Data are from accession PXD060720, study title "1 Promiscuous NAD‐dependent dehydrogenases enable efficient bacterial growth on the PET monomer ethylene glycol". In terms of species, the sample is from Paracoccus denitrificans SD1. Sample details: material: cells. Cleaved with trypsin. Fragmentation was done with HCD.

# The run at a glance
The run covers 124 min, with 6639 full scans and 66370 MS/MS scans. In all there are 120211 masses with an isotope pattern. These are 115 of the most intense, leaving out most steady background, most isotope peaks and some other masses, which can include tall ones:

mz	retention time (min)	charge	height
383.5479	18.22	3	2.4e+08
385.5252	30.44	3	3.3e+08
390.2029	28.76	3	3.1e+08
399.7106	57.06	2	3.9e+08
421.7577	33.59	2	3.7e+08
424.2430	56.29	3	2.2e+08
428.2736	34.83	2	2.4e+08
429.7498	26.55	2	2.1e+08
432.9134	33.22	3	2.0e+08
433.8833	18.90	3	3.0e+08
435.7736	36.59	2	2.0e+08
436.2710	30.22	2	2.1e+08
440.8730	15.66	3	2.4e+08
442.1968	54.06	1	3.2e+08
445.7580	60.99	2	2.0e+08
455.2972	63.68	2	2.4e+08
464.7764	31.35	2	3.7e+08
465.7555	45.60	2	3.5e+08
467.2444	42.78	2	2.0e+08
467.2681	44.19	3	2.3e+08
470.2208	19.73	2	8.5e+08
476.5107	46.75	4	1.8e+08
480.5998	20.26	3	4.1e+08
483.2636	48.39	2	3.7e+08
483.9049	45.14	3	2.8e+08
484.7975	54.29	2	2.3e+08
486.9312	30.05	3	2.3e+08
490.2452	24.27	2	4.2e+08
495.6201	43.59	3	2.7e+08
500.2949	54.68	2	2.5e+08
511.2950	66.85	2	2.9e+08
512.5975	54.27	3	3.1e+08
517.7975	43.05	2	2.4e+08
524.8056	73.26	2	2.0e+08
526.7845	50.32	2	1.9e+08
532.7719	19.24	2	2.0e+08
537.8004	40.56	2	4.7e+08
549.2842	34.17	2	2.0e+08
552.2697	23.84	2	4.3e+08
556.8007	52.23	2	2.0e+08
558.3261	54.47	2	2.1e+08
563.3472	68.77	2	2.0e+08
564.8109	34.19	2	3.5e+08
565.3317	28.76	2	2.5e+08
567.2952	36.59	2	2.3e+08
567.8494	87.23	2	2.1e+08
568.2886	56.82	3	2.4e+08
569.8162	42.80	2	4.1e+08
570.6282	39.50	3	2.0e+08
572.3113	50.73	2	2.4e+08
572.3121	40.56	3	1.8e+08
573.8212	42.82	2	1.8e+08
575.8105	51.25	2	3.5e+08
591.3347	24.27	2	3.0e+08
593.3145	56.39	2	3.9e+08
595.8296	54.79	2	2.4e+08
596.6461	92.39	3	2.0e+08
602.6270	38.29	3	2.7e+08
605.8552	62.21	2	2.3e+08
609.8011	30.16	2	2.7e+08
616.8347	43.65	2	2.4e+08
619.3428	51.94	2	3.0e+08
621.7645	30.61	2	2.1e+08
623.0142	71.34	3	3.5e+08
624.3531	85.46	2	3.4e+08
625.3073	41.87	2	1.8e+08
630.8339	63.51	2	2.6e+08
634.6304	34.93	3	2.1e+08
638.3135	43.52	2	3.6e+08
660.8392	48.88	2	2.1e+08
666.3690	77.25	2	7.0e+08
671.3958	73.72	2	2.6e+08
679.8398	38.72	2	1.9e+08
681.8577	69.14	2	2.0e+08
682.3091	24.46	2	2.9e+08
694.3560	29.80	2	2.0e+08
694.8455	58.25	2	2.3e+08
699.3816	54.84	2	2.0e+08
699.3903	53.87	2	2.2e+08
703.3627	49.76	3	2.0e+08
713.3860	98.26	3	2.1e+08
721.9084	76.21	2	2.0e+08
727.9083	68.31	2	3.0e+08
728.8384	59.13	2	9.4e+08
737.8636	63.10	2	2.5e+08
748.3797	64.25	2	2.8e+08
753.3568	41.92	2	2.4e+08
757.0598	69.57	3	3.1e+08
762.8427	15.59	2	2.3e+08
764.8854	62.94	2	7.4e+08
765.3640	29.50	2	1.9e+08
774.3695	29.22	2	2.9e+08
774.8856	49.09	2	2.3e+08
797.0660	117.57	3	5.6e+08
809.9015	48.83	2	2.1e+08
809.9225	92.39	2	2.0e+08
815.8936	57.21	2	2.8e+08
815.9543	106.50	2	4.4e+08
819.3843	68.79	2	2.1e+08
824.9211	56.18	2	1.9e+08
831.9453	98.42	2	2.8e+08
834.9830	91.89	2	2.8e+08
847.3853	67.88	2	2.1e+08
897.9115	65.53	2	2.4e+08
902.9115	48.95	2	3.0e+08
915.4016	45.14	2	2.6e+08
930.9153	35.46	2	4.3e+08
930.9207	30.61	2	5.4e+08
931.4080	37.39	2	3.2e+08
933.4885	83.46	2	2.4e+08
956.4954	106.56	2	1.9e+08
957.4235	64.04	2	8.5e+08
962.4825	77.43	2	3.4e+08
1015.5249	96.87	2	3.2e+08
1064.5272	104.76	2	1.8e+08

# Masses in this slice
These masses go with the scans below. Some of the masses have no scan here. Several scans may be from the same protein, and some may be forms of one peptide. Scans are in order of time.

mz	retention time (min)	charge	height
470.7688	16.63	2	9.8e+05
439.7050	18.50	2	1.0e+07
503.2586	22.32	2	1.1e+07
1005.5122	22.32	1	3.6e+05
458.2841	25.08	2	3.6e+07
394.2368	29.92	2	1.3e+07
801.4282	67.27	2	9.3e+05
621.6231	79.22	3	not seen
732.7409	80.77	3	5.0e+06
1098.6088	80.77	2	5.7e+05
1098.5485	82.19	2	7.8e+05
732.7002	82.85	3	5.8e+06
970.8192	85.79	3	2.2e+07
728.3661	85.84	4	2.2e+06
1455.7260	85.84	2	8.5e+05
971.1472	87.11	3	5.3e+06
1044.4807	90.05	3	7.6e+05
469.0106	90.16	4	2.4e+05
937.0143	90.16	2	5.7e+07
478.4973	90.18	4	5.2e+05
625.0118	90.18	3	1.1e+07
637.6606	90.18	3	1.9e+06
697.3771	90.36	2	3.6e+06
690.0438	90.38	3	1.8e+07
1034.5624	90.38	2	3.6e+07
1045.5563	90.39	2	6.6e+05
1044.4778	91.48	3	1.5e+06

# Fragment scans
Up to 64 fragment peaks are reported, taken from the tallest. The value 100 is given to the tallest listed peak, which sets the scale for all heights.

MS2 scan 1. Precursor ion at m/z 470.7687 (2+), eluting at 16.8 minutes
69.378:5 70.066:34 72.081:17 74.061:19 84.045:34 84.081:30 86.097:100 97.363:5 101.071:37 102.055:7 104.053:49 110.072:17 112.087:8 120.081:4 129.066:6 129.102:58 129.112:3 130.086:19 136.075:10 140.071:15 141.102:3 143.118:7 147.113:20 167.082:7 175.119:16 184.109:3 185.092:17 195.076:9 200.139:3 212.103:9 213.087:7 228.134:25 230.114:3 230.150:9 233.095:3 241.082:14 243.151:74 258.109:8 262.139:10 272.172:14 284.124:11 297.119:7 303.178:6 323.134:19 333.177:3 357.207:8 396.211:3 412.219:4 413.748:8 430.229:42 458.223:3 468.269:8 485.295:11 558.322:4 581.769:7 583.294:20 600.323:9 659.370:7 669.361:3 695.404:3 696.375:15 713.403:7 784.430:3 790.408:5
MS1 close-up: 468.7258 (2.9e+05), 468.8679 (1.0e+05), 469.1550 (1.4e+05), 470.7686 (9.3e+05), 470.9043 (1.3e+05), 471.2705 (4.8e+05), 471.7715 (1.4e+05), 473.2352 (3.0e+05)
Rank 1: GGIIDGRPR
Match probability: 99%
Peak identities: imm P = 70.066 | imm L/I = 86.097 | imm R-17 = 112.087 | imm R = 129.112 | y(1) = 175.119 | a(3) = 200.139 | b(3) = 228.134 | y(4)^2 = 243.151 | y(2) = 272.172 | y(6)^2 = 357.207 | y(7)^2 = 413.748 | y(4)-17 = 468.269 | y(4) = 485.295 | y(5)-17 = 583.294 | y(5) = 600.323 | b(7) = 669.361 | y(6)-17 = 696.375 | y(6) = 713.403

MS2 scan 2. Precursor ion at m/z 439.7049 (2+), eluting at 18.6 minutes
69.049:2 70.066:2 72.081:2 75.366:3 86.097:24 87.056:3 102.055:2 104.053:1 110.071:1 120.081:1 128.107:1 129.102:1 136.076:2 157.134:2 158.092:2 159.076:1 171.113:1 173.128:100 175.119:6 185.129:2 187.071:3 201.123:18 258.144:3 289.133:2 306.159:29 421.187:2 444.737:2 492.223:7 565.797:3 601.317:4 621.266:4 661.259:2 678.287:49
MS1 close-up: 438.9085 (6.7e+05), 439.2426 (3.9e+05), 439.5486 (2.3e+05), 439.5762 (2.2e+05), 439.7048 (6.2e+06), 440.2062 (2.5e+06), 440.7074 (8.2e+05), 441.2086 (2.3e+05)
Rank 1: SLGEADMR
Match probability: 99%
Peak identities: imm L/I = 86.097 | imm E = 102.055 | imm M = 104.053 | y(1)-17 = 158.092 | GE-28 internal = 159.076 | LG internal = 171.113 | a(2) = 173.128 | y(1) = 175.119 | GE internal = 187.071 | b(2) = 201.123 | b(3) = 258.144 | y(2)-17 = 289.133 | y(2) = 306.159 | y(3) = 421.187 | y(4) = 492.223 | y(5) = 621.266 | y(6)-17 = 661.259 | y(6) = 678.287

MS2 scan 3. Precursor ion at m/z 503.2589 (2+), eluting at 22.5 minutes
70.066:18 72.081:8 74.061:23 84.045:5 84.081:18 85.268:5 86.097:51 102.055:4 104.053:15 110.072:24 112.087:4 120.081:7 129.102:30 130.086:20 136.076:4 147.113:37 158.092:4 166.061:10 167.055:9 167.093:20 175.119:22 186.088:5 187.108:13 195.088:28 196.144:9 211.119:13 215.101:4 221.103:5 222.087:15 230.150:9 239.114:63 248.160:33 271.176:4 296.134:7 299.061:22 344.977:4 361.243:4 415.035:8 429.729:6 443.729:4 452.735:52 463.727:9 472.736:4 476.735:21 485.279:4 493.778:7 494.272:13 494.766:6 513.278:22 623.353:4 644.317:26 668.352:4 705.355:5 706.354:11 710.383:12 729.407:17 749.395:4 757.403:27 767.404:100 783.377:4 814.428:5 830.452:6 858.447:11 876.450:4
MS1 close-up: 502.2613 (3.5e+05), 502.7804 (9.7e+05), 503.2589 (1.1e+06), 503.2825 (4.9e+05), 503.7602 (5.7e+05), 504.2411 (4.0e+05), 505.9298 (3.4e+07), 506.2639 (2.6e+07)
Rank 1: THGSSLFTR
Match probability: 99%
Peak identities: a(1) = 74.061 | imm L/I = 86.097 | imm H = 110.072 | imm R-17 = 112.087 | imm F = 120.081 | y(1)-17 = 158.092 | HG-28 internal = 167.093 | y(1) = 175.119 | HG internal = 195.088 | a(2) = 211.119 | b(2)-18 = 221.103 | b(2) = 239.114 | b(3) = 296.134 | y(8)-18^2 = 443.729 | y(8)^2 = 452.735 | y(5) = 623.353 | y(6) = 710.383 | y(7)-18 = 749.395 | y(7) = 767.404
Probable second peptide in the scan: RLNEMLTK, charge 2, m/z 502.78; its peaks: y(1) = 147.113 | y(2) = 248.160 | y(3) = 361.243 | b(4) = 513.278 | b(5) = 644.317 | b(6) = 757.403 | b(7) = 858.447

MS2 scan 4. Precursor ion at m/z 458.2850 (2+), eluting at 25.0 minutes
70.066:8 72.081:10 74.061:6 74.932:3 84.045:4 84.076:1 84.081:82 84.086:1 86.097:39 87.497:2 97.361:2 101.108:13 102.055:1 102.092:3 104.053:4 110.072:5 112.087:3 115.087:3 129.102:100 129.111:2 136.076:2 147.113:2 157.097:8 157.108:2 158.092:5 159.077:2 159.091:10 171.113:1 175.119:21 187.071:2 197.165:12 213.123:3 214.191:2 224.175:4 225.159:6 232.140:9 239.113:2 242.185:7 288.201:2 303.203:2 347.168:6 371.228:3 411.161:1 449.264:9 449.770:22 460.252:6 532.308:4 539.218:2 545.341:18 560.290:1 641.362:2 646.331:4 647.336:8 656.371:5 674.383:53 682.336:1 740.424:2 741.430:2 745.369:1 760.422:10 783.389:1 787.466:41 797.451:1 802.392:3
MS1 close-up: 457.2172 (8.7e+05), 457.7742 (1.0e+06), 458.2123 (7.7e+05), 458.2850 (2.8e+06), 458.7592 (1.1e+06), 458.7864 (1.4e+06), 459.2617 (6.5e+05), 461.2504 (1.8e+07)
Rank 1: KLESGILR
Match probability: 99%
Peak identities: imm E-18 = 84.045 | imm K-17 = 84.081 | imm L/I = 86.097 | a(1) = 101.108 | imm E = 102.055 | imm R-17 = 112.087 | y(1)-18 = 157.108 | y(1)-17 = 158.092 | y(1) = 175.119 | a(2) = 214.191 | b(2)-18 = 224.175 | b(2)-17 = 225.159 | b(2) = 242.185 | y(2) = 288.201 | b(3) = 371.228 | p-17^2 = 449.770 | y(5) = 545.341 | y(6)-18 = 656.371 | y(6) = 674.383 | y(7) = 787.466
Probable second peptide in the scan: GVLDTQGVK, charge 2, m/z 458.76; its peaks: y(1) = 147.113 | b(2) = 157.097 | y(3) = 303.203 | y(5) = 532.308 | y(6) = 647.336 | y(7) = 760.422

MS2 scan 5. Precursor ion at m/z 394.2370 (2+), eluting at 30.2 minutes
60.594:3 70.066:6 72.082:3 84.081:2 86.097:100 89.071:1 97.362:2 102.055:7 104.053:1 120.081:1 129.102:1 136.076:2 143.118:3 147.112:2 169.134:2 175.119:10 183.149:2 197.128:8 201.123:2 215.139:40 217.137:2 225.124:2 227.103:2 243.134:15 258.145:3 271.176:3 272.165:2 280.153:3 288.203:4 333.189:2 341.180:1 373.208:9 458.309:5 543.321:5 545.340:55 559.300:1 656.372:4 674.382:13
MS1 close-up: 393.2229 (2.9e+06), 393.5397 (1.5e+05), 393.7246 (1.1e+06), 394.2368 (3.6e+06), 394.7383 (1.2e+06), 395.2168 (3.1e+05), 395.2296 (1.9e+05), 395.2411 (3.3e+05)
Against scan 4, this peptide measures about 128.10 Da lighter. The peaks in common include that scan's y(1), y(2), y(5) and y(6). Moved by the same mass: scan 4's b(3) to 243.134 (b(2) here).
Rank 1: LESGILR
Match probability: 99%
Peak identities: imm L/I = 86.097 | imm E = 102.055 | y(1) = 175.119 | a(2) = 215.139 | b(2)-18 = 225.124 | b(2) = 243.134 | SGI internal = 258.145 | y(2)-17 = 271.176 | y(2) = 288.203 | y(4) = 458.309 | y(5) = 545.340 | y(6)-18 = 656.372 | y(6) = 674.382

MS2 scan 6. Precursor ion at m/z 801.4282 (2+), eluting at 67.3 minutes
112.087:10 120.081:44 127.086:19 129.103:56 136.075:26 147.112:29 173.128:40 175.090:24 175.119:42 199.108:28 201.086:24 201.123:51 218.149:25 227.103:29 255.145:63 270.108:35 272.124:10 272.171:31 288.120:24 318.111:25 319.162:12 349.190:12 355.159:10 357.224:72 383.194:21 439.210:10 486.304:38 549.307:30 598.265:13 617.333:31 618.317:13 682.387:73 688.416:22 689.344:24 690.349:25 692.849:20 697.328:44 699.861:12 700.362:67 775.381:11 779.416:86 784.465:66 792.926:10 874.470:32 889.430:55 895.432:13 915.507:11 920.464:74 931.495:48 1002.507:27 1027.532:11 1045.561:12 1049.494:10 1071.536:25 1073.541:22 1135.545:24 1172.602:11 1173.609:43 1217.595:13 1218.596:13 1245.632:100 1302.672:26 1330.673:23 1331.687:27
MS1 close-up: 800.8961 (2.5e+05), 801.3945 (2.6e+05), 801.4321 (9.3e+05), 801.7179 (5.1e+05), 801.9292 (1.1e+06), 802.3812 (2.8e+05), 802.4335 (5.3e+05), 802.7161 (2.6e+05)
Rank 1: TVRPIDCEVGFLPR
Match probability: 90%
Peak identities: imm R-17 = 112.087 | imm F = 120.081 | a(2) = 173.128 | y(1) = 175.119 | b(2) = 201.123 | y(2)-17 = 255.145 | y(2) = 272.171 | b(3) = 357.224 | b(6) = 682.387 | y(6) = 688.416 | y(12)-17^2 = 692.849 | y(8) = 920.464 | b(11) = 1217.595 | b(11) 13C = 1218.596 | y(11) = 1245.632 | b(12) = 1330.673 | b(12) 13C = 1331.687
Probable second peptide in the scan: VPTDHFPTVSGEGM[Oxidation]GPDLSLMAK, charge 3, m/z 801.38; its peaks: y(1) = 147.112 | y(2) = 218.149 | y(3) = 349.190 | y(5) = 549.307 | b(6) = 697.328 | y(8) = 874.470 | b(8) = 895.432 | y(9) = 931.495 | y(11) = 1135.545

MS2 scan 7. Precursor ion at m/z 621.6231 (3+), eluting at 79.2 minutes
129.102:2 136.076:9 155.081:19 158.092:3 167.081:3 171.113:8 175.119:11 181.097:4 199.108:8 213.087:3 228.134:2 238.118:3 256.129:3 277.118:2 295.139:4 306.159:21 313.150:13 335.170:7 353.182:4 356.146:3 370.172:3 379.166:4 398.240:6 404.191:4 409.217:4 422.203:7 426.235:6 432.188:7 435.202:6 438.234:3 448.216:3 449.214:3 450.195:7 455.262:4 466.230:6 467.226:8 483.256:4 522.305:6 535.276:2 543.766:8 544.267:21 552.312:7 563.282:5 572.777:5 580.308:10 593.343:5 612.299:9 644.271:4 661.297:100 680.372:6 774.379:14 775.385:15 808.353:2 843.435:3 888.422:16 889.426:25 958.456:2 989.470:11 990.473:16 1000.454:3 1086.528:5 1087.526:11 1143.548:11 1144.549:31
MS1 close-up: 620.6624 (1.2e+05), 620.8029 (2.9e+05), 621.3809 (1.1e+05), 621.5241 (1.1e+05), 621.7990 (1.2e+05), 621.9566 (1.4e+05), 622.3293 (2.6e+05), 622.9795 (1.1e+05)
Rank 1: EPFEFASPDYSALYAR
Match probability: 90%
Peak identities: imm Y = 136.076 | y(1)-17 = 158.092 | y(1) = 175.119 | a(2) = 199.108 | y(3) = 409.217 | y(4) = 522.305 | y(5) = 593.343 | y(6) = 680.372 | b(7) = 808.353 | y(7) = 843.435 | y(8) = 958.456

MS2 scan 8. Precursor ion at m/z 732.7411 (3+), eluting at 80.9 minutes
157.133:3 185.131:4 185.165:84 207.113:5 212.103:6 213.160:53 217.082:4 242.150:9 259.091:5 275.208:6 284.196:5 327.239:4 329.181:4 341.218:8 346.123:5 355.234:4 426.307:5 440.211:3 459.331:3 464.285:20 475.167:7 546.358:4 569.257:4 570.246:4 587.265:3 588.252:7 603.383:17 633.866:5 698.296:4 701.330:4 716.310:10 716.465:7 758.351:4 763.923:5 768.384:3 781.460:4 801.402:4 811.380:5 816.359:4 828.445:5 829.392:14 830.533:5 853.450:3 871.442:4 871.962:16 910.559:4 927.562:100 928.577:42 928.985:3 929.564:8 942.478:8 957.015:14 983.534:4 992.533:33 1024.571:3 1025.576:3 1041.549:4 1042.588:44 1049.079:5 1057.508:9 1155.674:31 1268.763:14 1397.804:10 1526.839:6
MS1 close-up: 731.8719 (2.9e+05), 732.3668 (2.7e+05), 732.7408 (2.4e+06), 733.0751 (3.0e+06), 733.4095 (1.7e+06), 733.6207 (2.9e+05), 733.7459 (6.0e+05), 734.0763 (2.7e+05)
Rank 1: VLAGLSEEELLDPNLGSALKK
Match probability: 99%
Peak identities: a(2) = 185.165 | PN internal = 212.103 | b(2) = 213.160 | SE internal = 217.082 | LAG internal = 242.150 | EE internal = 259.091 | y(2) = 275.208 | b(3) = 284.196 | AGLS internal = 329.181 | b(4) = 341.218 | SEE internal = 346.123 | LAGL internal = 355.234 | LDPN internal = 440.211 | y(4) = 459.331 | y(9)^2 = 464.285 | SEEE internal = 475.167 | y(5) = 546.358 | y(6) = 603.383 | y(7) = 716.465 | y(14)^2 = 763.923 | y(15)^2 = 828.445 | y(16)^2 = 871.962 | y(9) = 927.562 | y(18)^2 = 957.015 | y(19)-18^2 = 983.534 | y(19)^2 = 992.533 | y(10)-18 = 1024.571 | y(10)-18 13C = 1025.576 | b(10) = 1041.549 | y(10) = 1042.588 | y(20)^2 = 1049.079 | y(11) = 1155.674 | y(12) = 1268.763 | y(13) = 1397.804 | y(14) = 1526.839

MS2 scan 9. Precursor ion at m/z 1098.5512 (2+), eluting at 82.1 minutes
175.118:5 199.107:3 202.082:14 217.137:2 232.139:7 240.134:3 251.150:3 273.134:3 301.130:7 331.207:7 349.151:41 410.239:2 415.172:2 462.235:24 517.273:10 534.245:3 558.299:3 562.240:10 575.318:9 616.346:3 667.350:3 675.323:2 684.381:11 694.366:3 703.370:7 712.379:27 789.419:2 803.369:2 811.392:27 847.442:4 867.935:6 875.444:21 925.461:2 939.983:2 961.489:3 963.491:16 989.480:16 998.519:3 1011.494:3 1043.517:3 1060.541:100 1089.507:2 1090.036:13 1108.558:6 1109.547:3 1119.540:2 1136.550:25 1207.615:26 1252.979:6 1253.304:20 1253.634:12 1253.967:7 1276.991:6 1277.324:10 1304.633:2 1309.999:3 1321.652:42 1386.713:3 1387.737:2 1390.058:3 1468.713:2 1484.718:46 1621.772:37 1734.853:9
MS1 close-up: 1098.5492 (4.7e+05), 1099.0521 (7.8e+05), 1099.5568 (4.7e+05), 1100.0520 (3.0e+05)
Rank 1: SNFLLHYNFPPYSVGEVGR
Match probability: 99%
Peak identities: y(1) = 175.118 | b(2) = 202.082 | y(2) = 232.139 | LH internal = 251.150 | HY-28 internal = 273.134 | HY internal = 301.130 | y(3) = 331.207 | b(3) = 349.151 | HYN internal = 415.172 | b(4) = 462.235 | y(5) = 517.273 | HYNF internal = 562.240 | b(5) = 575.318 | y(6) = 616.346 | a(6) = 684.381 | b(6)-18 = 694.366 | y(7) = 703.370 | b(6) = 712.379 | y(14)^2 = 811.392 | a(7) = 847.442 | y(15)^2 = 867.935 | b(7) = 875.444 | a(8) = 961.489 | y(9) = 963.491 | b(8) = 989.480 | b(18)^2 = 1011.494 | y(10)-17 = 1043.517 | y(10) = 1060.541 | p-17^2 = 1090.036 | a(9) = 1108.558 | b(9) = 1136.550 | y(11) = 1207.615 | y(12)-17 = 1304.633 | y(12) = 1321.652 | y(13) = 1484.718 | y(14) = 1621.772 | y(15) = 1734.853

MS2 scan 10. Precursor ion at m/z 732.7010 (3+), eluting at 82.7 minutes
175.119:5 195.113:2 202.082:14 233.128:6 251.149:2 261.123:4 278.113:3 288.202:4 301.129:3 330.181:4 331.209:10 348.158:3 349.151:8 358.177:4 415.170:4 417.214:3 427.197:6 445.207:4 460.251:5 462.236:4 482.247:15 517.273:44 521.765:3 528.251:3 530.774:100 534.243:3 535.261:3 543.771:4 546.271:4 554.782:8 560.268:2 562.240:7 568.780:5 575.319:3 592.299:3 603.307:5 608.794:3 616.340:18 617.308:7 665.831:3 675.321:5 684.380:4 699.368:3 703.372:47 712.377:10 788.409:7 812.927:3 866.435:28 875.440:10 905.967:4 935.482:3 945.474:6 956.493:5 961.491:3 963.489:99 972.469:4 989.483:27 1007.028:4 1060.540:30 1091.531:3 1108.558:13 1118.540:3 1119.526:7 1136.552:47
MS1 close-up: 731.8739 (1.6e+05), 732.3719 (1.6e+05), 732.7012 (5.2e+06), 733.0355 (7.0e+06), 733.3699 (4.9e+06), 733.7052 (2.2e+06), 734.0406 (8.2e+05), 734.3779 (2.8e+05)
The same neutral mass as scan 9, in a different charge state. Recurring here: scan 9's b(9), y(1), y(3), y(5), y(6), y(7), y(9) and y(10).
Rank 1: SNFLLHYNFPPYSVGEVGR
Match probability: 99%
Peak identities: y(1) = 175.119 | PP internal = 195.113 | b(2) = 202.082 | PY-28 internal = 233.128 | LH internal = 251.149 | PY internal = 261.123 | YN internal = 278.113 | HY internal = 301.129 | y(3) = 331.209 | PYS internal = 348.158 | b(3) = 349.151 | PPY internal = 358.177 | HYN internal = 415.170 | b(4)-17 = 445.207 | y(4) = 460.251 | b(4) = 462.236 | y(9)^2 = 482.247 | y(5) = 517.273 | y(10)-18^2 = 521.765 | y(10)^2 = 530.774 | b(9)-17^2 = 560.268 | HYNF internal = 562.240 | b(9)^2 = 568.780 | b(5) = 575.319 | b(10)-17^2 = 608.794 | y(6) = 616.340 | b(10)^2 = 617.308 | b(11)^2 = 665.831 | a(6) = 684.380 | y(7) = 703.372 | b(6) = 712.377 | y(8) = 866.435 | b(7) = 875.440 | y(9)-18 = 945.474 | a(8) = 961.491 | y(9) = 963.489 | b(8) = 989.483 | y(10) = 1060.540 | a(9) = 1108.558 | b(9)-18 = 1118.540 | b(9)-17 = 1119.526 | b(9) = 1136.552

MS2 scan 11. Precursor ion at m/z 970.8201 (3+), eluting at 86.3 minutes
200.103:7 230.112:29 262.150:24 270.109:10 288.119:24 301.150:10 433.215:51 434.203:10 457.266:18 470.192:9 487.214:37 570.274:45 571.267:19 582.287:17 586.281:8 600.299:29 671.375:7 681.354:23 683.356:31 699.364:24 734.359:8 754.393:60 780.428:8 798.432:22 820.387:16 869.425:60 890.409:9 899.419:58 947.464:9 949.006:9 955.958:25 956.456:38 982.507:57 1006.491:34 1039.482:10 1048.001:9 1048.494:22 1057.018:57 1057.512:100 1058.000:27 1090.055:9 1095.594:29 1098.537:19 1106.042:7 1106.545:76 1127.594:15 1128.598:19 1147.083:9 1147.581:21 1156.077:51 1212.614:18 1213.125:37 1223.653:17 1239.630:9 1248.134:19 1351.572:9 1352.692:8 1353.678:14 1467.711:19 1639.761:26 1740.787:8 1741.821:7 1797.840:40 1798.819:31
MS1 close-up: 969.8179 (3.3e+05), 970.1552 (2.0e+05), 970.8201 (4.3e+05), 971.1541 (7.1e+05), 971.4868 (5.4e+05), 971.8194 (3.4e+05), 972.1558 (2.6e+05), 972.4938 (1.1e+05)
Rank 1: GETQALVVTTLGTGDDEQIIDALHGNSR
Match probability: 99%
Peak identities: QA internal = 200.103 | TQ internal = 230.112 | y(2) = 262.150 | b(3)-18 = 270.109 | b(3) = 288.119 | TQA internal = 301.150 | y(4) = 433.215 | b(5)-17 = 470.192 | b(5) = 487.214 | y(5) = 570.274 | b(6)-18 = 582.287 | b(6) = 600.299 | a(7) = 671.375 | b(7)-18 = 681.354 | y(6) = 683.356 | b(7) = 699.364 | y(13)^2 = 734.359 | y(7) = 754.393 | b(8)-18 = 780.428 | b(8) = 798.432 | y(15)^2 = 820.387 | y(8) = 869.425 | y(17)-18^2 = 890.409 | y(17)^2 = 899.419 | y(18)^2 = 955.958 | y(18)^2 13C = 956.456 | y(9) = 982.507 | y(19)^2 = 1006.491 | y(20)-18^2 = 1048.001 | y(20)-17^2 = 1048.494 | y(20)^2 = 1057.018 | y(20)^2 13C = 1057.512 | y(10) = 1095.594 | y(21)^2 = 1106.545 | y(22)-18^2 = 1147.083 | y(22)-17^2 = 1147.581 | y(22)^2 = 1156.077 | y(23)^2 = 1212.614 | y(23)^2 13C = 1213.125 | y(11) = 1223.653 | b(24)^2 = 1239.630 | y(24)^2 = 1248.134 | y(12) = 1352.692 | y(26)-18^2 = 1353.678 | y(13) = 1467.711 | y(15) = 1639.761 | y(16) = 1740.787 | y(17) = 1797.840 | b(18)-17 = 1798.819

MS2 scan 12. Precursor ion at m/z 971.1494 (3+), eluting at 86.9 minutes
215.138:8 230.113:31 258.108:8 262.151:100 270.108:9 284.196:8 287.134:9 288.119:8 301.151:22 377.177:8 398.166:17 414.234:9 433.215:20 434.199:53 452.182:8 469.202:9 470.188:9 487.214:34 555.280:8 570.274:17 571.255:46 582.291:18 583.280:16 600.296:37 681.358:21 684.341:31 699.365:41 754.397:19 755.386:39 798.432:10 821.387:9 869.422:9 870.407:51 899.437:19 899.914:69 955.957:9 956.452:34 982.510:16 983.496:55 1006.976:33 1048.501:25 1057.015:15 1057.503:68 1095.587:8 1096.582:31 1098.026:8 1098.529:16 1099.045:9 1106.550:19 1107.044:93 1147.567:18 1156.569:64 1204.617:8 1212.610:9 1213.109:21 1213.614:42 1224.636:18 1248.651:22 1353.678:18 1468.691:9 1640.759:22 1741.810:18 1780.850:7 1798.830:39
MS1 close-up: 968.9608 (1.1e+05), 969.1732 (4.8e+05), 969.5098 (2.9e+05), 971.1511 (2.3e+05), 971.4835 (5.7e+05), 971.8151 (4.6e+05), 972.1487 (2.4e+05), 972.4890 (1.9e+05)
Relative to scan 11, this peptide measures about 0.99 Da heavier. Recurring here: that scan's b(3), b(5), b(6), b(7), b(8) and y(2). Moved by the same mass: that scan's y(4) to 434.199, y(5) to 571.255, y(6) to 684.341, y(7) to 755.386, y(8) to 870.407.
Rank 1: GETQALVVTTLGTGDDEQIIDALHGN[Deamidated]SR
Match probability: 99%
Peak identities: TL internal = 215.138 | TQ internal = 230.113 | EQ internal = 258.108 | y(2) = 262.151 | b(3)-18 = 270.108 | ALV internal = 284.196 | b(3) = 288.119 | TQA internal = 301.151 | y(3) = 377.177 | b(4)-18 = 398.166 | TQAL internal = 414.234 | y(4) = 434.199 | b(5)-18 = 469.202 | b(5)-17 = 470.188 | b(5) = 487.214 | y(5) = 571.255 | b(6)-18 = 582.291 | b(6)-17 = 583.280 | b(6) = 600.296 | b(7)-18 = 681.358 | y(6) = 684.341 | b(7) = 699.365 | y(7) = 755.386 | b(8) = 798.432 | y(8) = 870.407 | y(17)^2 = 899.914 | y(18)^2 = 956.452 | b(10)-18 = 982.510 | y(9) = 983.496 | y(19)^2 = 1006.976 | y(20)-18^2 = 1048.501 | y(20)^2 = 1057.503 | b(11)-18 = 1095.587 | y(10) = 1096.582 | y(21)-18^2 = 1098.026 | y(21)-17^2 = 1098.529 | y(21)^2 = 1107.044 | y(22)-18^2 = 1147.567 | y(22)^2 = 1156.569 | y(23)-17^2 = 1204.617 | y(23)^2 = 1213.109 | y(23)^2 13C = 1213.614 | y(11) = 1224.636 | y(24)^2 = 1248.651 | y(12) = 1353.678 | y(13) = 1468.691 | y(15) = 1640.759 | y(16) = 1741.810 | y(17) = 1798.830

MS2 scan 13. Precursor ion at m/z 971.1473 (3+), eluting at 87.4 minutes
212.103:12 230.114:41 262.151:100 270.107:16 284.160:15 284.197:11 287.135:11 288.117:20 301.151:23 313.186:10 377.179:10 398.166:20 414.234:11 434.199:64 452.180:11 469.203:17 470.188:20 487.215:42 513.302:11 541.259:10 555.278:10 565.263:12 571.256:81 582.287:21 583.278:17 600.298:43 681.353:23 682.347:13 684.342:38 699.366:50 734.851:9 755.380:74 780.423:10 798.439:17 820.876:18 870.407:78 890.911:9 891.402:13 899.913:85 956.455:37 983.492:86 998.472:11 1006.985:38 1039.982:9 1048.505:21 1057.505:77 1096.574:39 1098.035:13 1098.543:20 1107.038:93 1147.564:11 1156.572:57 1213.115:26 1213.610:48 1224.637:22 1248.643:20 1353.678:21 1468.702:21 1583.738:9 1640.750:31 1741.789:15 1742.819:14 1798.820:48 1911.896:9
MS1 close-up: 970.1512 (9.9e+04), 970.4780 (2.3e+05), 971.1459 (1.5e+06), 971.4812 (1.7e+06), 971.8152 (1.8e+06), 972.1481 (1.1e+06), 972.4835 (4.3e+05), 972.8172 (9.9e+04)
Same precursor as scan 12. Recurring here: that scan's y(17)^2, y(18)^2, y(19)^2, y(20)^2, y(21)^2, y(22)^2, y(23)^2 and y(24)^2.
Rank 1: GETQALVVTTLGTGDDEQIIDALHGN[Deamidated]SR
Match probability: 99%
Peak identities: TQ-18 internal = 212.103 | TQ internal = 230.114 | y(2) = 262.151 | b(3)-18 = 270.107 | ALV internal = 284.197 | b(3) = 288.117 | TQA internal = 301.151 | QAL internal = 313.186 | y(3) = 377.179 | b(4)-18 = 398.166 | TQAL internal = 414.234 | y(4) = 434.199 | b(5)-18 = 469.203 | b(5)-17 = 470.188 | b(5) = 487.215 | y(5) = 571.256 | b(6)-18 = 582.287 | b(6)-17 = 583.278 | b(6) = 600.298 | b(7)-18 = 681.353 | b(7)-17 = 682.347 | y(6) = 684.342 | b(7) = 699.366 | y(13)^2 = 734.851 | y(7) = 755.380 | b(8)-18 = 780.423 | b(8) = 798.439 | y(15)^2 = 820.876 | y(8) = 870.407 | y(17)-18^2 = 890.911 | y(17)-17^2 = 891.402 | y(17)^2 = 899.913 | y(18)^2 = 956.455 | y(9) = 983.492 | y(19)-17^2 = 998.472 | y(19)^2 = 1006.985 | y(20)-18^2 = 1048.505 | y(20)^2 = 1057.505 | y(10) = 1096.574 | y(21)-18^2 = 1098.035 | y(21)-18^2 13C = 1098.543 | y(21)^2 = 1107.038 | y(22)-18^2 = 1147.564 | y(22)^2 = 1156.572 | y(23)^2 = 1213.115 | y(23)^2 13C = 1213.610 | y(11) = 1224.637 | y(24)^2 = 1248.643 | y(12) = 1353.678 | y(13) = 1468.702 | y(14) = 1583.738 | y(15) = 1640.750 | y(16) = 1741.789 | y(17) = 1798.820 | y(18) = 1911.896

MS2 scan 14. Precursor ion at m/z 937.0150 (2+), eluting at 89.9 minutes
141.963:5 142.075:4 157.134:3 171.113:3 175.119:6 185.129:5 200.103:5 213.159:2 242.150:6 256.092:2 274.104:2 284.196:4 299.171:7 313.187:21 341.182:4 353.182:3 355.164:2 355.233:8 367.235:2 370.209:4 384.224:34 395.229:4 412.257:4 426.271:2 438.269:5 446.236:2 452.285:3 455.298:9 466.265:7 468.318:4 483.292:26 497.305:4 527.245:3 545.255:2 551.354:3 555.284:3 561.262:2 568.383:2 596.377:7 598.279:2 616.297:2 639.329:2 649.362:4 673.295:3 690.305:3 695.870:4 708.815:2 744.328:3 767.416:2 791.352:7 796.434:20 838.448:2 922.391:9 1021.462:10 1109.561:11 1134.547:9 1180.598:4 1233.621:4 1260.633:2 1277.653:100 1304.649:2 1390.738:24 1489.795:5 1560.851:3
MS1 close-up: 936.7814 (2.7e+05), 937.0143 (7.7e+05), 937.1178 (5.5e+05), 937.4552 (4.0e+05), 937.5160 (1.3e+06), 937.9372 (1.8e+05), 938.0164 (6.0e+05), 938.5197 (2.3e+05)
Rank 1: ALQAVLPAPTDFPYTIR
Match probability: 99%
Peak identities: a(2) = 157.134 | AV internal = 171.113 | y(1) = 175.119 | b(2) = 185.129 | QA internal = 200.103 | VL internal = 213.159 | LQ internal = 242.150 | AVL internal = 284.196 | QAV internal = 299.171 | b(3) = 313.187 | b(4) = 384.224 | LQAV internal = 412.257 | a(5) = 455.298 | b(5)-17 = 466.265 | b(5) = 483.292 | y(9)^2 = 555.284 | a(6) = 568.383 | b(6) = 596.377 | y(11)^2 = 639.329 | y(5) = 649.362 | y(12)^2 = 695.870 | y(6) = 796.434 | y(9) = 1109.561 | y(10) = 1180.598 | y(11)-17 = 1260.633 | y(11) = 1277.653 | y(12) = 1390.738 | y(13) = 1489.795 | y(14) = 1560.851

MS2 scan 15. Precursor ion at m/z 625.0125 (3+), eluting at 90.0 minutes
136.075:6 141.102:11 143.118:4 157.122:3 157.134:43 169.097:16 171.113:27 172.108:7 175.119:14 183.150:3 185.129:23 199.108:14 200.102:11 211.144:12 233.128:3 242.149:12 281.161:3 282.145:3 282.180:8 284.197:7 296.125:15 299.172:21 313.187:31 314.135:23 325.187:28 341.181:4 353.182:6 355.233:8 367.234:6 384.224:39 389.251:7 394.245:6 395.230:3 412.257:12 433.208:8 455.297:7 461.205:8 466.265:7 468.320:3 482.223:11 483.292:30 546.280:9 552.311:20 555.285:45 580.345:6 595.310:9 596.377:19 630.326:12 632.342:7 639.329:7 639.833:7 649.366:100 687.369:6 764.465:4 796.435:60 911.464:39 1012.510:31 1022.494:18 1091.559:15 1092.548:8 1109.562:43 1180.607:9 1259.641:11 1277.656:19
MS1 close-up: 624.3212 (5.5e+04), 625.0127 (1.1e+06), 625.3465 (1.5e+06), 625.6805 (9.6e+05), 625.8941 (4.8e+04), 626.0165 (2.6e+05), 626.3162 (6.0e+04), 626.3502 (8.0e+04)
Same neutral mass as scan 14, in a different charge state and at about the same time. The peaks in common include that scan's y(1), y(5), y(6), y(9), y(9)^2, y(10), y(11) and y(11)^2.
Rank 1: ALQAVLPAPTDFPYTIR
Match probability: 99%
Peak identities: imm Y = 136.075 | PA-28 internal = 141.102 | AV-28 internal = 143.118 | a(2) = 157.134 | PA internal = 169.097 | AV internal = 171.113 | QA-28 internal = 172.108 | y(1) = 175.119 | LP-28 internal = 183.150 | b(2) = 185.129 | PT internal = 199.108 | QA internal = 200.102 | LP internal = 211.144 | LQ internal = 242.149 | LPA internal = 282.180 | AVL internal = 284.197 | PTD-18 internal = 296.125 | QAV internal = 299.172 | b(3) = 313.187 | PTD internal = 314.135 | y(5)^2 = 325.187 | b(4) = 384.224 | y(3) = 389.251 | LQAV internal = 412.257 | a(5) = 455.297 | PTDF internal = 461.205 | b(5)-17 = 466.265 | PAPTD internal = 482.223 | b(5) = 483.292 | y(9)-18^2 = 546.280 | y(4) = 552.311 | y(9)^2 = 555.285 | b(6) = 596.377 | y(11)-18^2 = 630.326 | y(5)-17 = 632.342 | y(11)^2 = 639.329 | y(11)^2 13C = 639.833 | y(5) = 649.366 | b(8) = 764.465 | y(6) = 796.435 | y(7) = 911.464 | y(8) = 1012.510 | y(9)-18 = 1091.559 | y(9) = 1109.562 | y(10) = 1180.607 | y(11)-18 = 1259.641 | y(11) = 1277.656

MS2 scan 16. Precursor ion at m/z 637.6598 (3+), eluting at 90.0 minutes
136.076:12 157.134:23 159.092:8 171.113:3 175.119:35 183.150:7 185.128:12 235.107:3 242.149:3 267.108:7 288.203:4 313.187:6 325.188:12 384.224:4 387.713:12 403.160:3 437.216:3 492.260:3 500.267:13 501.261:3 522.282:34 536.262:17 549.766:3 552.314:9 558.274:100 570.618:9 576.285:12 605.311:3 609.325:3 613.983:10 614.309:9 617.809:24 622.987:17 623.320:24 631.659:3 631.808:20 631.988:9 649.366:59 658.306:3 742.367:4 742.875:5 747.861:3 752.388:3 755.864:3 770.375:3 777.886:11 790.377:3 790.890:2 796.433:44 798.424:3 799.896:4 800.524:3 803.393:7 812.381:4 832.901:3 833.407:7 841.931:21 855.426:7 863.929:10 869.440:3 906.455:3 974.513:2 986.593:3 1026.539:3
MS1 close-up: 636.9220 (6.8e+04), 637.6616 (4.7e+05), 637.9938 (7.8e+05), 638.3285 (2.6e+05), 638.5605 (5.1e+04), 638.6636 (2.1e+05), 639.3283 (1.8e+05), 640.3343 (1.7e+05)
Compared with scan 15, this peptide measures about 37.94 Da heavier. Shared peaks include that scan's b(2), b(3), b(4), y(1), y(4), y(5), y(5)^2 and y(6). Moved by the same mass, divided by the ion's charge: that scan's y(11)^2 to 658.306.
Rank 1: ALQAVLPAPTDFPYTIR + a calcium ion in place of two protons (+37.947 Da) (site open)
Match probability: 90%
Peak identities: imm Y = 136.076 | a(2) = 157.134 | y(1) = 175.119 | b(2) = 185.128 | y(2) = 288.203 | b(3) = 313.187 | y(5)^2 = 325.188 | b(4) = 384.224 | y(4) = 552.314 | y(15)^3 = 576.285 | y(16)^3 = 613.983 | p-18^3 = 631.659 | p-17^3 = 631.988 | y(5) = 649.366 | y(11)^2 = 658.306 | y(13)-17^2 = 755.864 | y(14)-18^2 = 790.890 | y(6) = 796.433 | y(14)^2 = 799.896 | y(15)^2 = 863.929

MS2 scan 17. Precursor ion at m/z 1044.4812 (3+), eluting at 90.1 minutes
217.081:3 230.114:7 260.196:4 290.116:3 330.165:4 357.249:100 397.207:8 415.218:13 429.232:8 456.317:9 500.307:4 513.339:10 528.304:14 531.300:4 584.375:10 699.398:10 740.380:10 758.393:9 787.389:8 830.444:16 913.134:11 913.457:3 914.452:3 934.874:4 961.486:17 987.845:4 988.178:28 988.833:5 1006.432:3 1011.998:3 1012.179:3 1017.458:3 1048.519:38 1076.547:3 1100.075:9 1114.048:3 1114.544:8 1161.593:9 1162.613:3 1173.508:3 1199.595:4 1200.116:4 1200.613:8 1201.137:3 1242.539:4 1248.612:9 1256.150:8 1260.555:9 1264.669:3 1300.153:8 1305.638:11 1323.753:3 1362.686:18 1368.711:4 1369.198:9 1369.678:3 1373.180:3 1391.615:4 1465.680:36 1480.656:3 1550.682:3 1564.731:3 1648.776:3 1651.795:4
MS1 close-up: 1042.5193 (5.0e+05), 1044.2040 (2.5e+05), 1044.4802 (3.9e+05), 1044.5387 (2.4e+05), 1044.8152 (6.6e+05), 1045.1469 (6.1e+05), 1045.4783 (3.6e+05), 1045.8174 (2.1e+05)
Rank 1: VVSEITESN[+0.9840]GSSSMASVCGGSLSMMDAGVPLK
Match probability: 85%
Peak identities: SE internal = 217.081 | y(2) = 260.196 | SMA internal = 290.116 | SEI internal = 330.165 | y(3) = 357.249 | b(4)-18 = 397.207 | b(4) = 415.218 | VSEI internal = 429.232 | y(4) = 456.317 | a(5) = 500.307 | y(5) = 513.339 | b(5) = 528.304 | y(6) = 584.375 | y(7) = 699.398 | b(7)-18 = 740.380 | b(7) = 758.393 | y(8) = 830.444 | y(9) = 961.486 | b(10) = 1017.458 | y(10) = 1048.519 | y(11) = 1161.593 | b(12)-18 = 1173.508 | y(12) = 1248.612 | b(13)-18 = 1260.555 | y(13) = 1305.638 | y(14) = 1362.686 | b(14)-18 = 1391.615 | y(15) = 1465.680 | b(15) = 1480.656 | b(16)-17 = 1550.682 | y(16) = 1564.731 | y(17) = 1651.795

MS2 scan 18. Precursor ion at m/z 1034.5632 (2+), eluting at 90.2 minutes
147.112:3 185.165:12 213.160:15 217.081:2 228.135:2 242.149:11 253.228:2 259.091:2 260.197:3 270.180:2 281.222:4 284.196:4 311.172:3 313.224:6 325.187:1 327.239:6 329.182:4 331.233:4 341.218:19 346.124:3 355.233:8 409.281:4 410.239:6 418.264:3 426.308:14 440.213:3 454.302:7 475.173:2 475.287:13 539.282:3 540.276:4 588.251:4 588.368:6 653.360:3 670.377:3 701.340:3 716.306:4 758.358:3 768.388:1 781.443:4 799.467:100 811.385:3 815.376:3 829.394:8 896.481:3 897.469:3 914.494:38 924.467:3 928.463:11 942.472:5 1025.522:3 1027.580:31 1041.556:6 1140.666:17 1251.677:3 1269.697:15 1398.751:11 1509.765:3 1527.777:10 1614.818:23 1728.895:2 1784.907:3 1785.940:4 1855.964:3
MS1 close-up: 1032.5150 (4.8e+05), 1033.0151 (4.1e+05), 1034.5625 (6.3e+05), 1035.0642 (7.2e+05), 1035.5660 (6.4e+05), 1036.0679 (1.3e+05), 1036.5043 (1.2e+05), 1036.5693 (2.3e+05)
Against scan 8, this peptide measures about 128.09 Da lighter. Recurring here: that scan's b(2), b(3), b(4) and b(10). Shifted by that mass: scan 8's y(4) to 331.233 (y(3) here), y(5) to 418.264 (y(4) here), y(6) to 475.287 (y(5) here), y(7) to 588.368 (y(6) here), y(9) to 799.467 (y(8) here).
Rank 1: VLAGLSEEELLDPNLGSALK
Match probability: 99%
Peak identities: y(1) = 147.112 | a(2) = 185.165 | b(2) = 213.160 | SE internal = 217.081 | NL internal = 228.135 | LAG internal = 242.149 | EE internal = 259.091 | y(2) = 260.197 | b(3) = 284.196 | y(3)-18 = 313.224 | PNL internal = 325.187 | AGLS internal = 329.182 | y(3) = 331.233 | b(4) = 341.218 | SEE internal = 346.124 | LAGL internal = 355.233 | y(4) = 418.264 | a(5) = 426.308 | LDPN internal = 440.213 | b(5) = 454.302 | y(5) = 475.287 | PNLGSA internal = 540.276 | y(6) = 588.368 | b(7) = 670.377 | y(8) = 799.467 | y(9)-18 = 896.481 | y(9)-17 = 897.469 | y(9) = 914.494 | b(9) = 928.463 | y(10) = 1027.580 | b(10) = 1041.556 | y(11) = 1140.666 | y(12)-18 = 1251.677 | y(12) = 1269.697 | y(13) = 1398.751 | y(14)-18 = 1509.765 | y(14) = 1527.777 | y(15) = 1614.818 | y(17) = 1784.907 | y(18) = 1855.964

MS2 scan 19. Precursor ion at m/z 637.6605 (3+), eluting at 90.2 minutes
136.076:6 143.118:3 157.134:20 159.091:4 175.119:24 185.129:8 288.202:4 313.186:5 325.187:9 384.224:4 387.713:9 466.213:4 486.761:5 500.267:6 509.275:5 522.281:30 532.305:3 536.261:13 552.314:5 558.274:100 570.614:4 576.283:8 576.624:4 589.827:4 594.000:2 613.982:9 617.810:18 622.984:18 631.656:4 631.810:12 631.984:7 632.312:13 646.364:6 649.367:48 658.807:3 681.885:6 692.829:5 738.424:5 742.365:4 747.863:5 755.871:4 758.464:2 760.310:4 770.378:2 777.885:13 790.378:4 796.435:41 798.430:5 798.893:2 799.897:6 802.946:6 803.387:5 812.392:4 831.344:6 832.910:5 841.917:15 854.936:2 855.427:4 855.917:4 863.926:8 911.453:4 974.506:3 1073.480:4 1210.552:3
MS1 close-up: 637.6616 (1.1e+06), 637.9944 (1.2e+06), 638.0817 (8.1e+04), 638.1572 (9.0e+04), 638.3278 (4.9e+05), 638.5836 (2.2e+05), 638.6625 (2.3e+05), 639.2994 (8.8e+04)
Same precursor as scan 16 and at about the same time. The peaks in common include that scan's y(2), y(4), y(5), y(5)^2, y(6), y(14)^2, y(15)^2 and y(16)^3.
Rank 1: ALQAVLPAPTDFPYTIR + a calcium ion in place of two protons (+37.947 Da) (site open)
Match probability: 90%
Peak identities: imm Y = 136.076 | a(2) = 157.134 | y(1) = 175.119 | b(2) = 185.129 | y(2) = 288.202 | b(3) = 313.186 | y(5)^2 = 325.187 | b(4) = 384.224 | y(4) = 552.314 | y(16)^3 = 613.982 | p-18^3 = 631.656 | p-17^3 = 631.984 | y(5) = 649.367 | y(13)-17^2 = 755.871 | y(6) = 796.435 | y(14)^2 = 799.897 | y(15)^2 = 863.926

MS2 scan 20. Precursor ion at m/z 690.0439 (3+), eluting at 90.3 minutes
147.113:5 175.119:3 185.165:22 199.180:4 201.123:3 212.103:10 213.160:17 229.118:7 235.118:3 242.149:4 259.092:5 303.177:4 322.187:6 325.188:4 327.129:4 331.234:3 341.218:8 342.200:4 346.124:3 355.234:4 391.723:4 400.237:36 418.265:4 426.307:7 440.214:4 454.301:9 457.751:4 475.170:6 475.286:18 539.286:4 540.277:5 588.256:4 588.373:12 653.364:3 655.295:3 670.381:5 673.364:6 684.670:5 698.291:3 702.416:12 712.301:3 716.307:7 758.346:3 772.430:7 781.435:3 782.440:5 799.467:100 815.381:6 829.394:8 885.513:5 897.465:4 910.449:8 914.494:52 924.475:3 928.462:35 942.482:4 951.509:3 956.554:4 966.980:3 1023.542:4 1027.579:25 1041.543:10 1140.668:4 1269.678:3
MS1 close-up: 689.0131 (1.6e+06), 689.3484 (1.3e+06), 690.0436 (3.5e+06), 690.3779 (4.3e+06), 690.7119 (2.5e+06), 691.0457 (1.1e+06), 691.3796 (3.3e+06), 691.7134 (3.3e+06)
Same neutral mass as scan 18, at another charge and at about the same time. Recurring here: scan 18's y(3), y(4), y(5), y(6), y(8), y(9), y(10) and y(11).
Rank 1: VLAGLSEEELLDPNLGSALK
Match probability: 99%
Peak identities: y(1) = 147.113 | a(2) = 185.165 | y(4)-17^2 = 201.123 | PN internal = 212.103 | b(2) = 213.160 | LD internal = 229.118 | LAG internal = 242.149 | EE internal = 259.092 | PNL internal = 325.188 | DPN internal = 327.129 | y(3) = 331.234 | b(4) = 341.218 | LLD internal = 342.200 | SEE internal = 346.124 | LAGL internal = 355.234 | y(8)-17^2 = 391.723 | y(8)^2 = 400.237 | y(4) = 418.265 | a(5) = 426.307 | LDPN internal = 440.214 | b(5) = 454.301 | y(9)^2 = 457.751 | SEEE internal = 475.170 | y(5) = 475.286 | PNLGSA internal = 540.277 | y(6) = 588.373 | b(7) = 670.381 | y(7) = 702.416 | y(8)-17 = 782.440 | y(8) = 799.467 | y(9)-17 = 897.465 | b(9)-18 = 910.449 | y(9) = 914.494 | b(9) = 928.462 | b(10)-18 = 1023.542 | y(10) = 1027.579 | b(10) = 1041.543 | y(11) = 1140.668

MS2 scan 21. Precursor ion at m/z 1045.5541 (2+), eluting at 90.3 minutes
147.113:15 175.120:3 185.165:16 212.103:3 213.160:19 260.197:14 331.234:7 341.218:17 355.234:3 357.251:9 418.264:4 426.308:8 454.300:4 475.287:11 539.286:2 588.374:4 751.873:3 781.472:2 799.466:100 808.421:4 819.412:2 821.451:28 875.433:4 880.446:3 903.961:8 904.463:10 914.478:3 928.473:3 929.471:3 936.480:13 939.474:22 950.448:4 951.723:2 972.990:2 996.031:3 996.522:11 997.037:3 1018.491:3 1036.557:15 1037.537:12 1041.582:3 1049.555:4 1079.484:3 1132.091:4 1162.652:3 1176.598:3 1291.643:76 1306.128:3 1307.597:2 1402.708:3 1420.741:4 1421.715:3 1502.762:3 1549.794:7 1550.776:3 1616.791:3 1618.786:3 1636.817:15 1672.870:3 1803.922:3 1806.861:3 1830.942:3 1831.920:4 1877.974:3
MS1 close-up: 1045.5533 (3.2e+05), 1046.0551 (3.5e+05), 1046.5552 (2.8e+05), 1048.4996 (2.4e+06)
Compared with scan 18, the neutral mass is about 21.98 Da heavier. Recurring here: scan 18's b(9), y(1), y(2), y(3), y(4), y(5), y(6) and y(8). Moved by the same mass: that scan's y(9) to 936.480, y(10) to 1049.555, y(11) to 1162.652, y(13) to 1420.741, y(15) to 1636.817.
Rank 1: VLAGLSEEELLDPNLGSALK plus a sodium ion in place of a proton (+21.982 Da), site not determined
Match probability: 90%
Peak identities: y(1) = 147.113 | a(2) = 185.165 | PN internal = 212.103 | b(2) = 213.160 | y(2) = 260.197 | y(3) = 331.234 | b(4) = 341.218 | LAGL internal = 355.234 | y(4) = 418.264 | a(5) = 426.308 | b(5) = 454.300 | y(5) = 475.287 | y(6) = 588.374 | y(8)-18 = 781.472 | y(8) = 799.466 | y(16)^2 = 875.433 | y(17)^2 = 903.961 | y(17)^2 13C = 904.463 | b(9) = 928.473 | b(9) 13C = 929.471 | y(9) = 936.480 | y(18)^2 = 939.474 | y(19)^2 = 996.031 | p-18^2 = 1036.557 | y(10) = 1049.555 | y(11) = 1162.652 | b(12) = 1291.643 | y(13)-18 = 1402.708 | y(13) = 1420.741 | b(14) = 1502.762 | y(14) = 1549.794 | y(15)-18 = 1618.786 | y(15) = 1636.817 | b(16) = 1672.870 | b(18) = 1830.942 | y(18) = 1877.974

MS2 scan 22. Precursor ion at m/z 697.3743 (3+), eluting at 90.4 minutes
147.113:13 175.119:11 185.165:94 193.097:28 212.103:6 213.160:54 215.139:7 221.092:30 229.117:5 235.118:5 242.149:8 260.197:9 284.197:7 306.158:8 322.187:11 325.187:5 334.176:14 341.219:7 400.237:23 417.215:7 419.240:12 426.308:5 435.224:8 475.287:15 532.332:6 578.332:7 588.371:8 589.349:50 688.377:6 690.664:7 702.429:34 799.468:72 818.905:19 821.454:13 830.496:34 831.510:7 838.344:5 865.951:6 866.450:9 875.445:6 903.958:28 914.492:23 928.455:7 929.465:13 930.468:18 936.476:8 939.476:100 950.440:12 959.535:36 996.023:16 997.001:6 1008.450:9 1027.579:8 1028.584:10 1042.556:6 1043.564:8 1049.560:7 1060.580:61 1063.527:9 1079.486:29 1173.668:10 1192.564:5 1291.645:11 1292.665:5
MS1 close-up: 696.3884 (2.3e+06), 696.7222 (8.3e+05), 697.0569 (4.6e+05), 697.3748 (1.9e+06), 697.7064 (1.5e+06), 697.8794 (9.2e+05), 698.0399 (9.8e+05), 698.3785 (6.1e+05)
The same neutral mass as scan 21, in a different charge state and at about the same time. Recurring here: that scan's y(6), y(8), y(9), y(10), y(16)^2, y(17)^2, y(18)^2 and y(19)^2.
Rank 1: VLAGLSEEELLDPNLGSALK with a sodium ion in place of a proton (+21.982 Da); the site is not settled
Match probability: 90%
Peak identities: y(1) = 147.113 | a(2) = 185.165 | PN internal = 212.103 | b(2) = 213.160 | LAG internal = 242.149 | y(2) = 260.197 | b(3) = 284.197 | PNL internal = 325.187 | b(4) = 341.219 | y(8)^2 = 400.237 | y(5) = 475.287 | y(6) = 588.371 | y(8) = 799.468 | y(15)^2 = 818.905 | y(16)-18^2 = 866.450 | y(16)^2 = 875.445 | y(17)^2 = 903.958 | b(9) = 928.455 | y(18)-18^2 = 930.468 | y(9) = 936.476 | y(18)^2 = 939.476 | y(19)^2 = 996.023 | y(10) = 1049.560 | b(12) = 1291.645

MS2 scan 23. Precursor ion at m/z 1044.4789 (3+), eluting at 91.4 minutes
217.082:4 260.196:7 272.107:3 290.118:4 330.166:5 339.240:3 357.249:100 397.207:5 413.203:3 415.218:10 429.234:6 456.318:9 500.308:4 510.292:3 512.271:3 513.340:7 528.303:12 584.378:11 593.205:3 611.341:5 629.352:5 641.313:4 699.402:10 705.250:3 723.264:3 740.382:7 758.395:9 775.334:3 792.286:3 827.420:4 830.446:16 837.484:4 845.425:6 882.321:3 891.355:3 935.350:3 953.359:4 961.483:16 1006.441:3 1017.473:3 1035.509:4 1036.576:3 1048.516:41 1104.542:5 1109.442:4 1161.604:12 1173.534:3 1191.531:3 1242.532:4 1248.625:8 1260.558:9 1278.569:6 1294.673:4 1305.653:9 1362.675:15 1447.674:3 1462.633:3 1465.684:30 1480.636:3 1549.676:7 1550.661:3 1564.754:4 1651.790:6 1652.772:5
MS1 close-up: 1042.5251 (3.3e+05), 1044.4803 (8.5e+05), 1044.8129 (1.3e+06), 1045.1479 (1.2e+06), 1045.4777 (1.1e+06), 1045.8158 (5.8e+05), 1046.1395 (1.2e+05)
Same precursor as scan 17. Shared peaks include that scan's y(10), y(11), y(12), y(13), y(14), y(15), y(16) and y(17).
Rank 1: VVSEITESN[+0.9840]GSSSMASVCGGSLSMMDAGVPLK
Match probability: 85%
Peak identities: SE internal = 217.082 | y(2) = 260.196 | SMA-18 internal = 272.107 | SMA internal = 290.118 | SEI internal = 330.166 | y(3)-18 = 339.240 | y(3) = 357.249 | b(4)-18 = 397.207 | b(4) = 415.218 | VSEI internal = 429.234 | y(4) = 456.318 | a(5) = 500.308 | b(5)-18 = 510.292 | y(5) = 513.340 | b(5) = 528.303 | y(6) = 584.378 | b(6)-18 = 611.341 | b(6) = 629.352 | y(7) = 699.402 | b(7)-18 = 740.382 | b(7) = 758.395 | b(8)-18 = 827.420 | y(8) = 830.446 | b(8) = 845.425 | y(9) = 961.483 | b(10) = 1017.473 | y(10) = 1048.516 | y(11) = 1161.604 | b(12)-18 = 1173.534 | b(12) = 1191.531 | y(12) = 1248.625 | b(13)-18 = 1260.558 | b(13) = 1278.569 | y(13) = 1305.653 | y(14) = 1362.675 | y(15)-18 = 1447.674 | b(15)-18 = 1462.633 | y(15) = 1465.684 | b(15) = 1480.636 | b(16)-18 = 1549.676 | b(16)-17 = 1550.661 | y(16) = 1564.754 | y(17) = 1651.790

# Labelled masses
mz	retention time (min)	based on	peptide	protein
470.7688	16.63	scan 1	GGIIDGRPR	pnp
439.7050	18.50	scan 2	SLGEADMR	pnp
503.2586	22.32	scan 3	THGSSLFTR	pnp
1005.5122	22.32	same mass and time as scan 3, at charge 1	THGSSLFTR	pnp
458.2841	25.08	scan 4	KLESGILR	pnp
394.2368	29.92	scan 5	LESGILR	pnp
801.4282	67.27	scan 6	TVRPIDCEVGFLPR	pnp
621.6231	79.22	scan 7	EPFEFASPDYSALYAR	pnp
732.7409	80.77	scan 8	VLAGLSEEELLDPNLGSALKK	pnp
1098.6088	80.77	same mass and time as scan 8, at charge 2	VLAGLSEEELLDPNLGSALKK	pnp
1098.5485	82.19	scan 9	SNFLLHYNFPPYSVGEVGR	pnp
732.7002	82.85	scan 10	SNFLLHYNFPPYSVGEVGR	pnp
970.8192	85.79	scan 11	GETQALVVTTLGTGDDEQIIDALHGNSR	pnp
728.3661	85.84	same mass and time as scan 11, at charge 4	GETQALVVTTLGTGDDEQIIDALHGNSR	pnp
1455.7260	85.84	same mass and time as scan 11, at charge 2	GETQALVVTTLGTGDDEQIIDALHGNSR	pnp
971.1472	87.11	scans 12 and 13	GETQALVVTTLGTGDDEQIIDALHGN[Deamidated]SR	pnp
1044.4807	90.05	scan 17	VVSEITESN[+0.9840]GSSSMASVCGGSLSMMDAGVPLK	pnp
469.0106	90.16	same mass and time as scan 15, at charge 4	ALQAVLPAPTDFPYTIR	pnp
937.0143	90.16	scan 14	ALQAVLPAPTDFPYTIR	pnp
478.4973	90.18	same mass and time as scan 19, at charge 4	ALQAVLPAPTDFPYTIR with a calcium ion in place of two protons (+37.947 Da); the site is not settled	pnp
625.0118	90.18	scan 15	ALQAVLPAPTDFPYTIR	pnp
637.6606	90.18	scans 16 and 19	ALQAVLPAPTDFPYTIR + a calcium ion in place of two protons (+37.947 Da) (site open)	pnp
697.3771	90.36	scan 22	VLAGLSEEELLDPNLGSALK, carrying a sodium ion in place of a proton (+21.982 Da) at an undetermined site	pnp
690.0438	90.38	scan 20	VLAGLSEEELLDPNLGSALK	pnp
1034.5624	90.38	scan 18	VLAGLSEEELLDPNLGSALK	pnp
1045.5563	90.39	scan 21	VLAGLSEEELLDPNLGSALK and a sodium ion in place of a proton (+21.982 Da), position not fixed by the fragments	pnp
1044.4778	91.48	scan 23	VVSEITESN[+0.9840]GSSSMASVCGGSLSMMDAGVPLK	pnp

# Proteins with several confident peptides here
- Scans 1, 2, 3, 4, 5, 6, 7, 8, 9, 10, 11, 12, 13, 14, 15, 16, 17, 18, 19, 20, 21, 22 and 23: 13 peptides of Polyribonucleotide nucleotidyltransferase (pnp, A1B5P9). These scans cover residues 235-250, 253-260, 282-318, 326-395 and 413-461 of its 715 residues.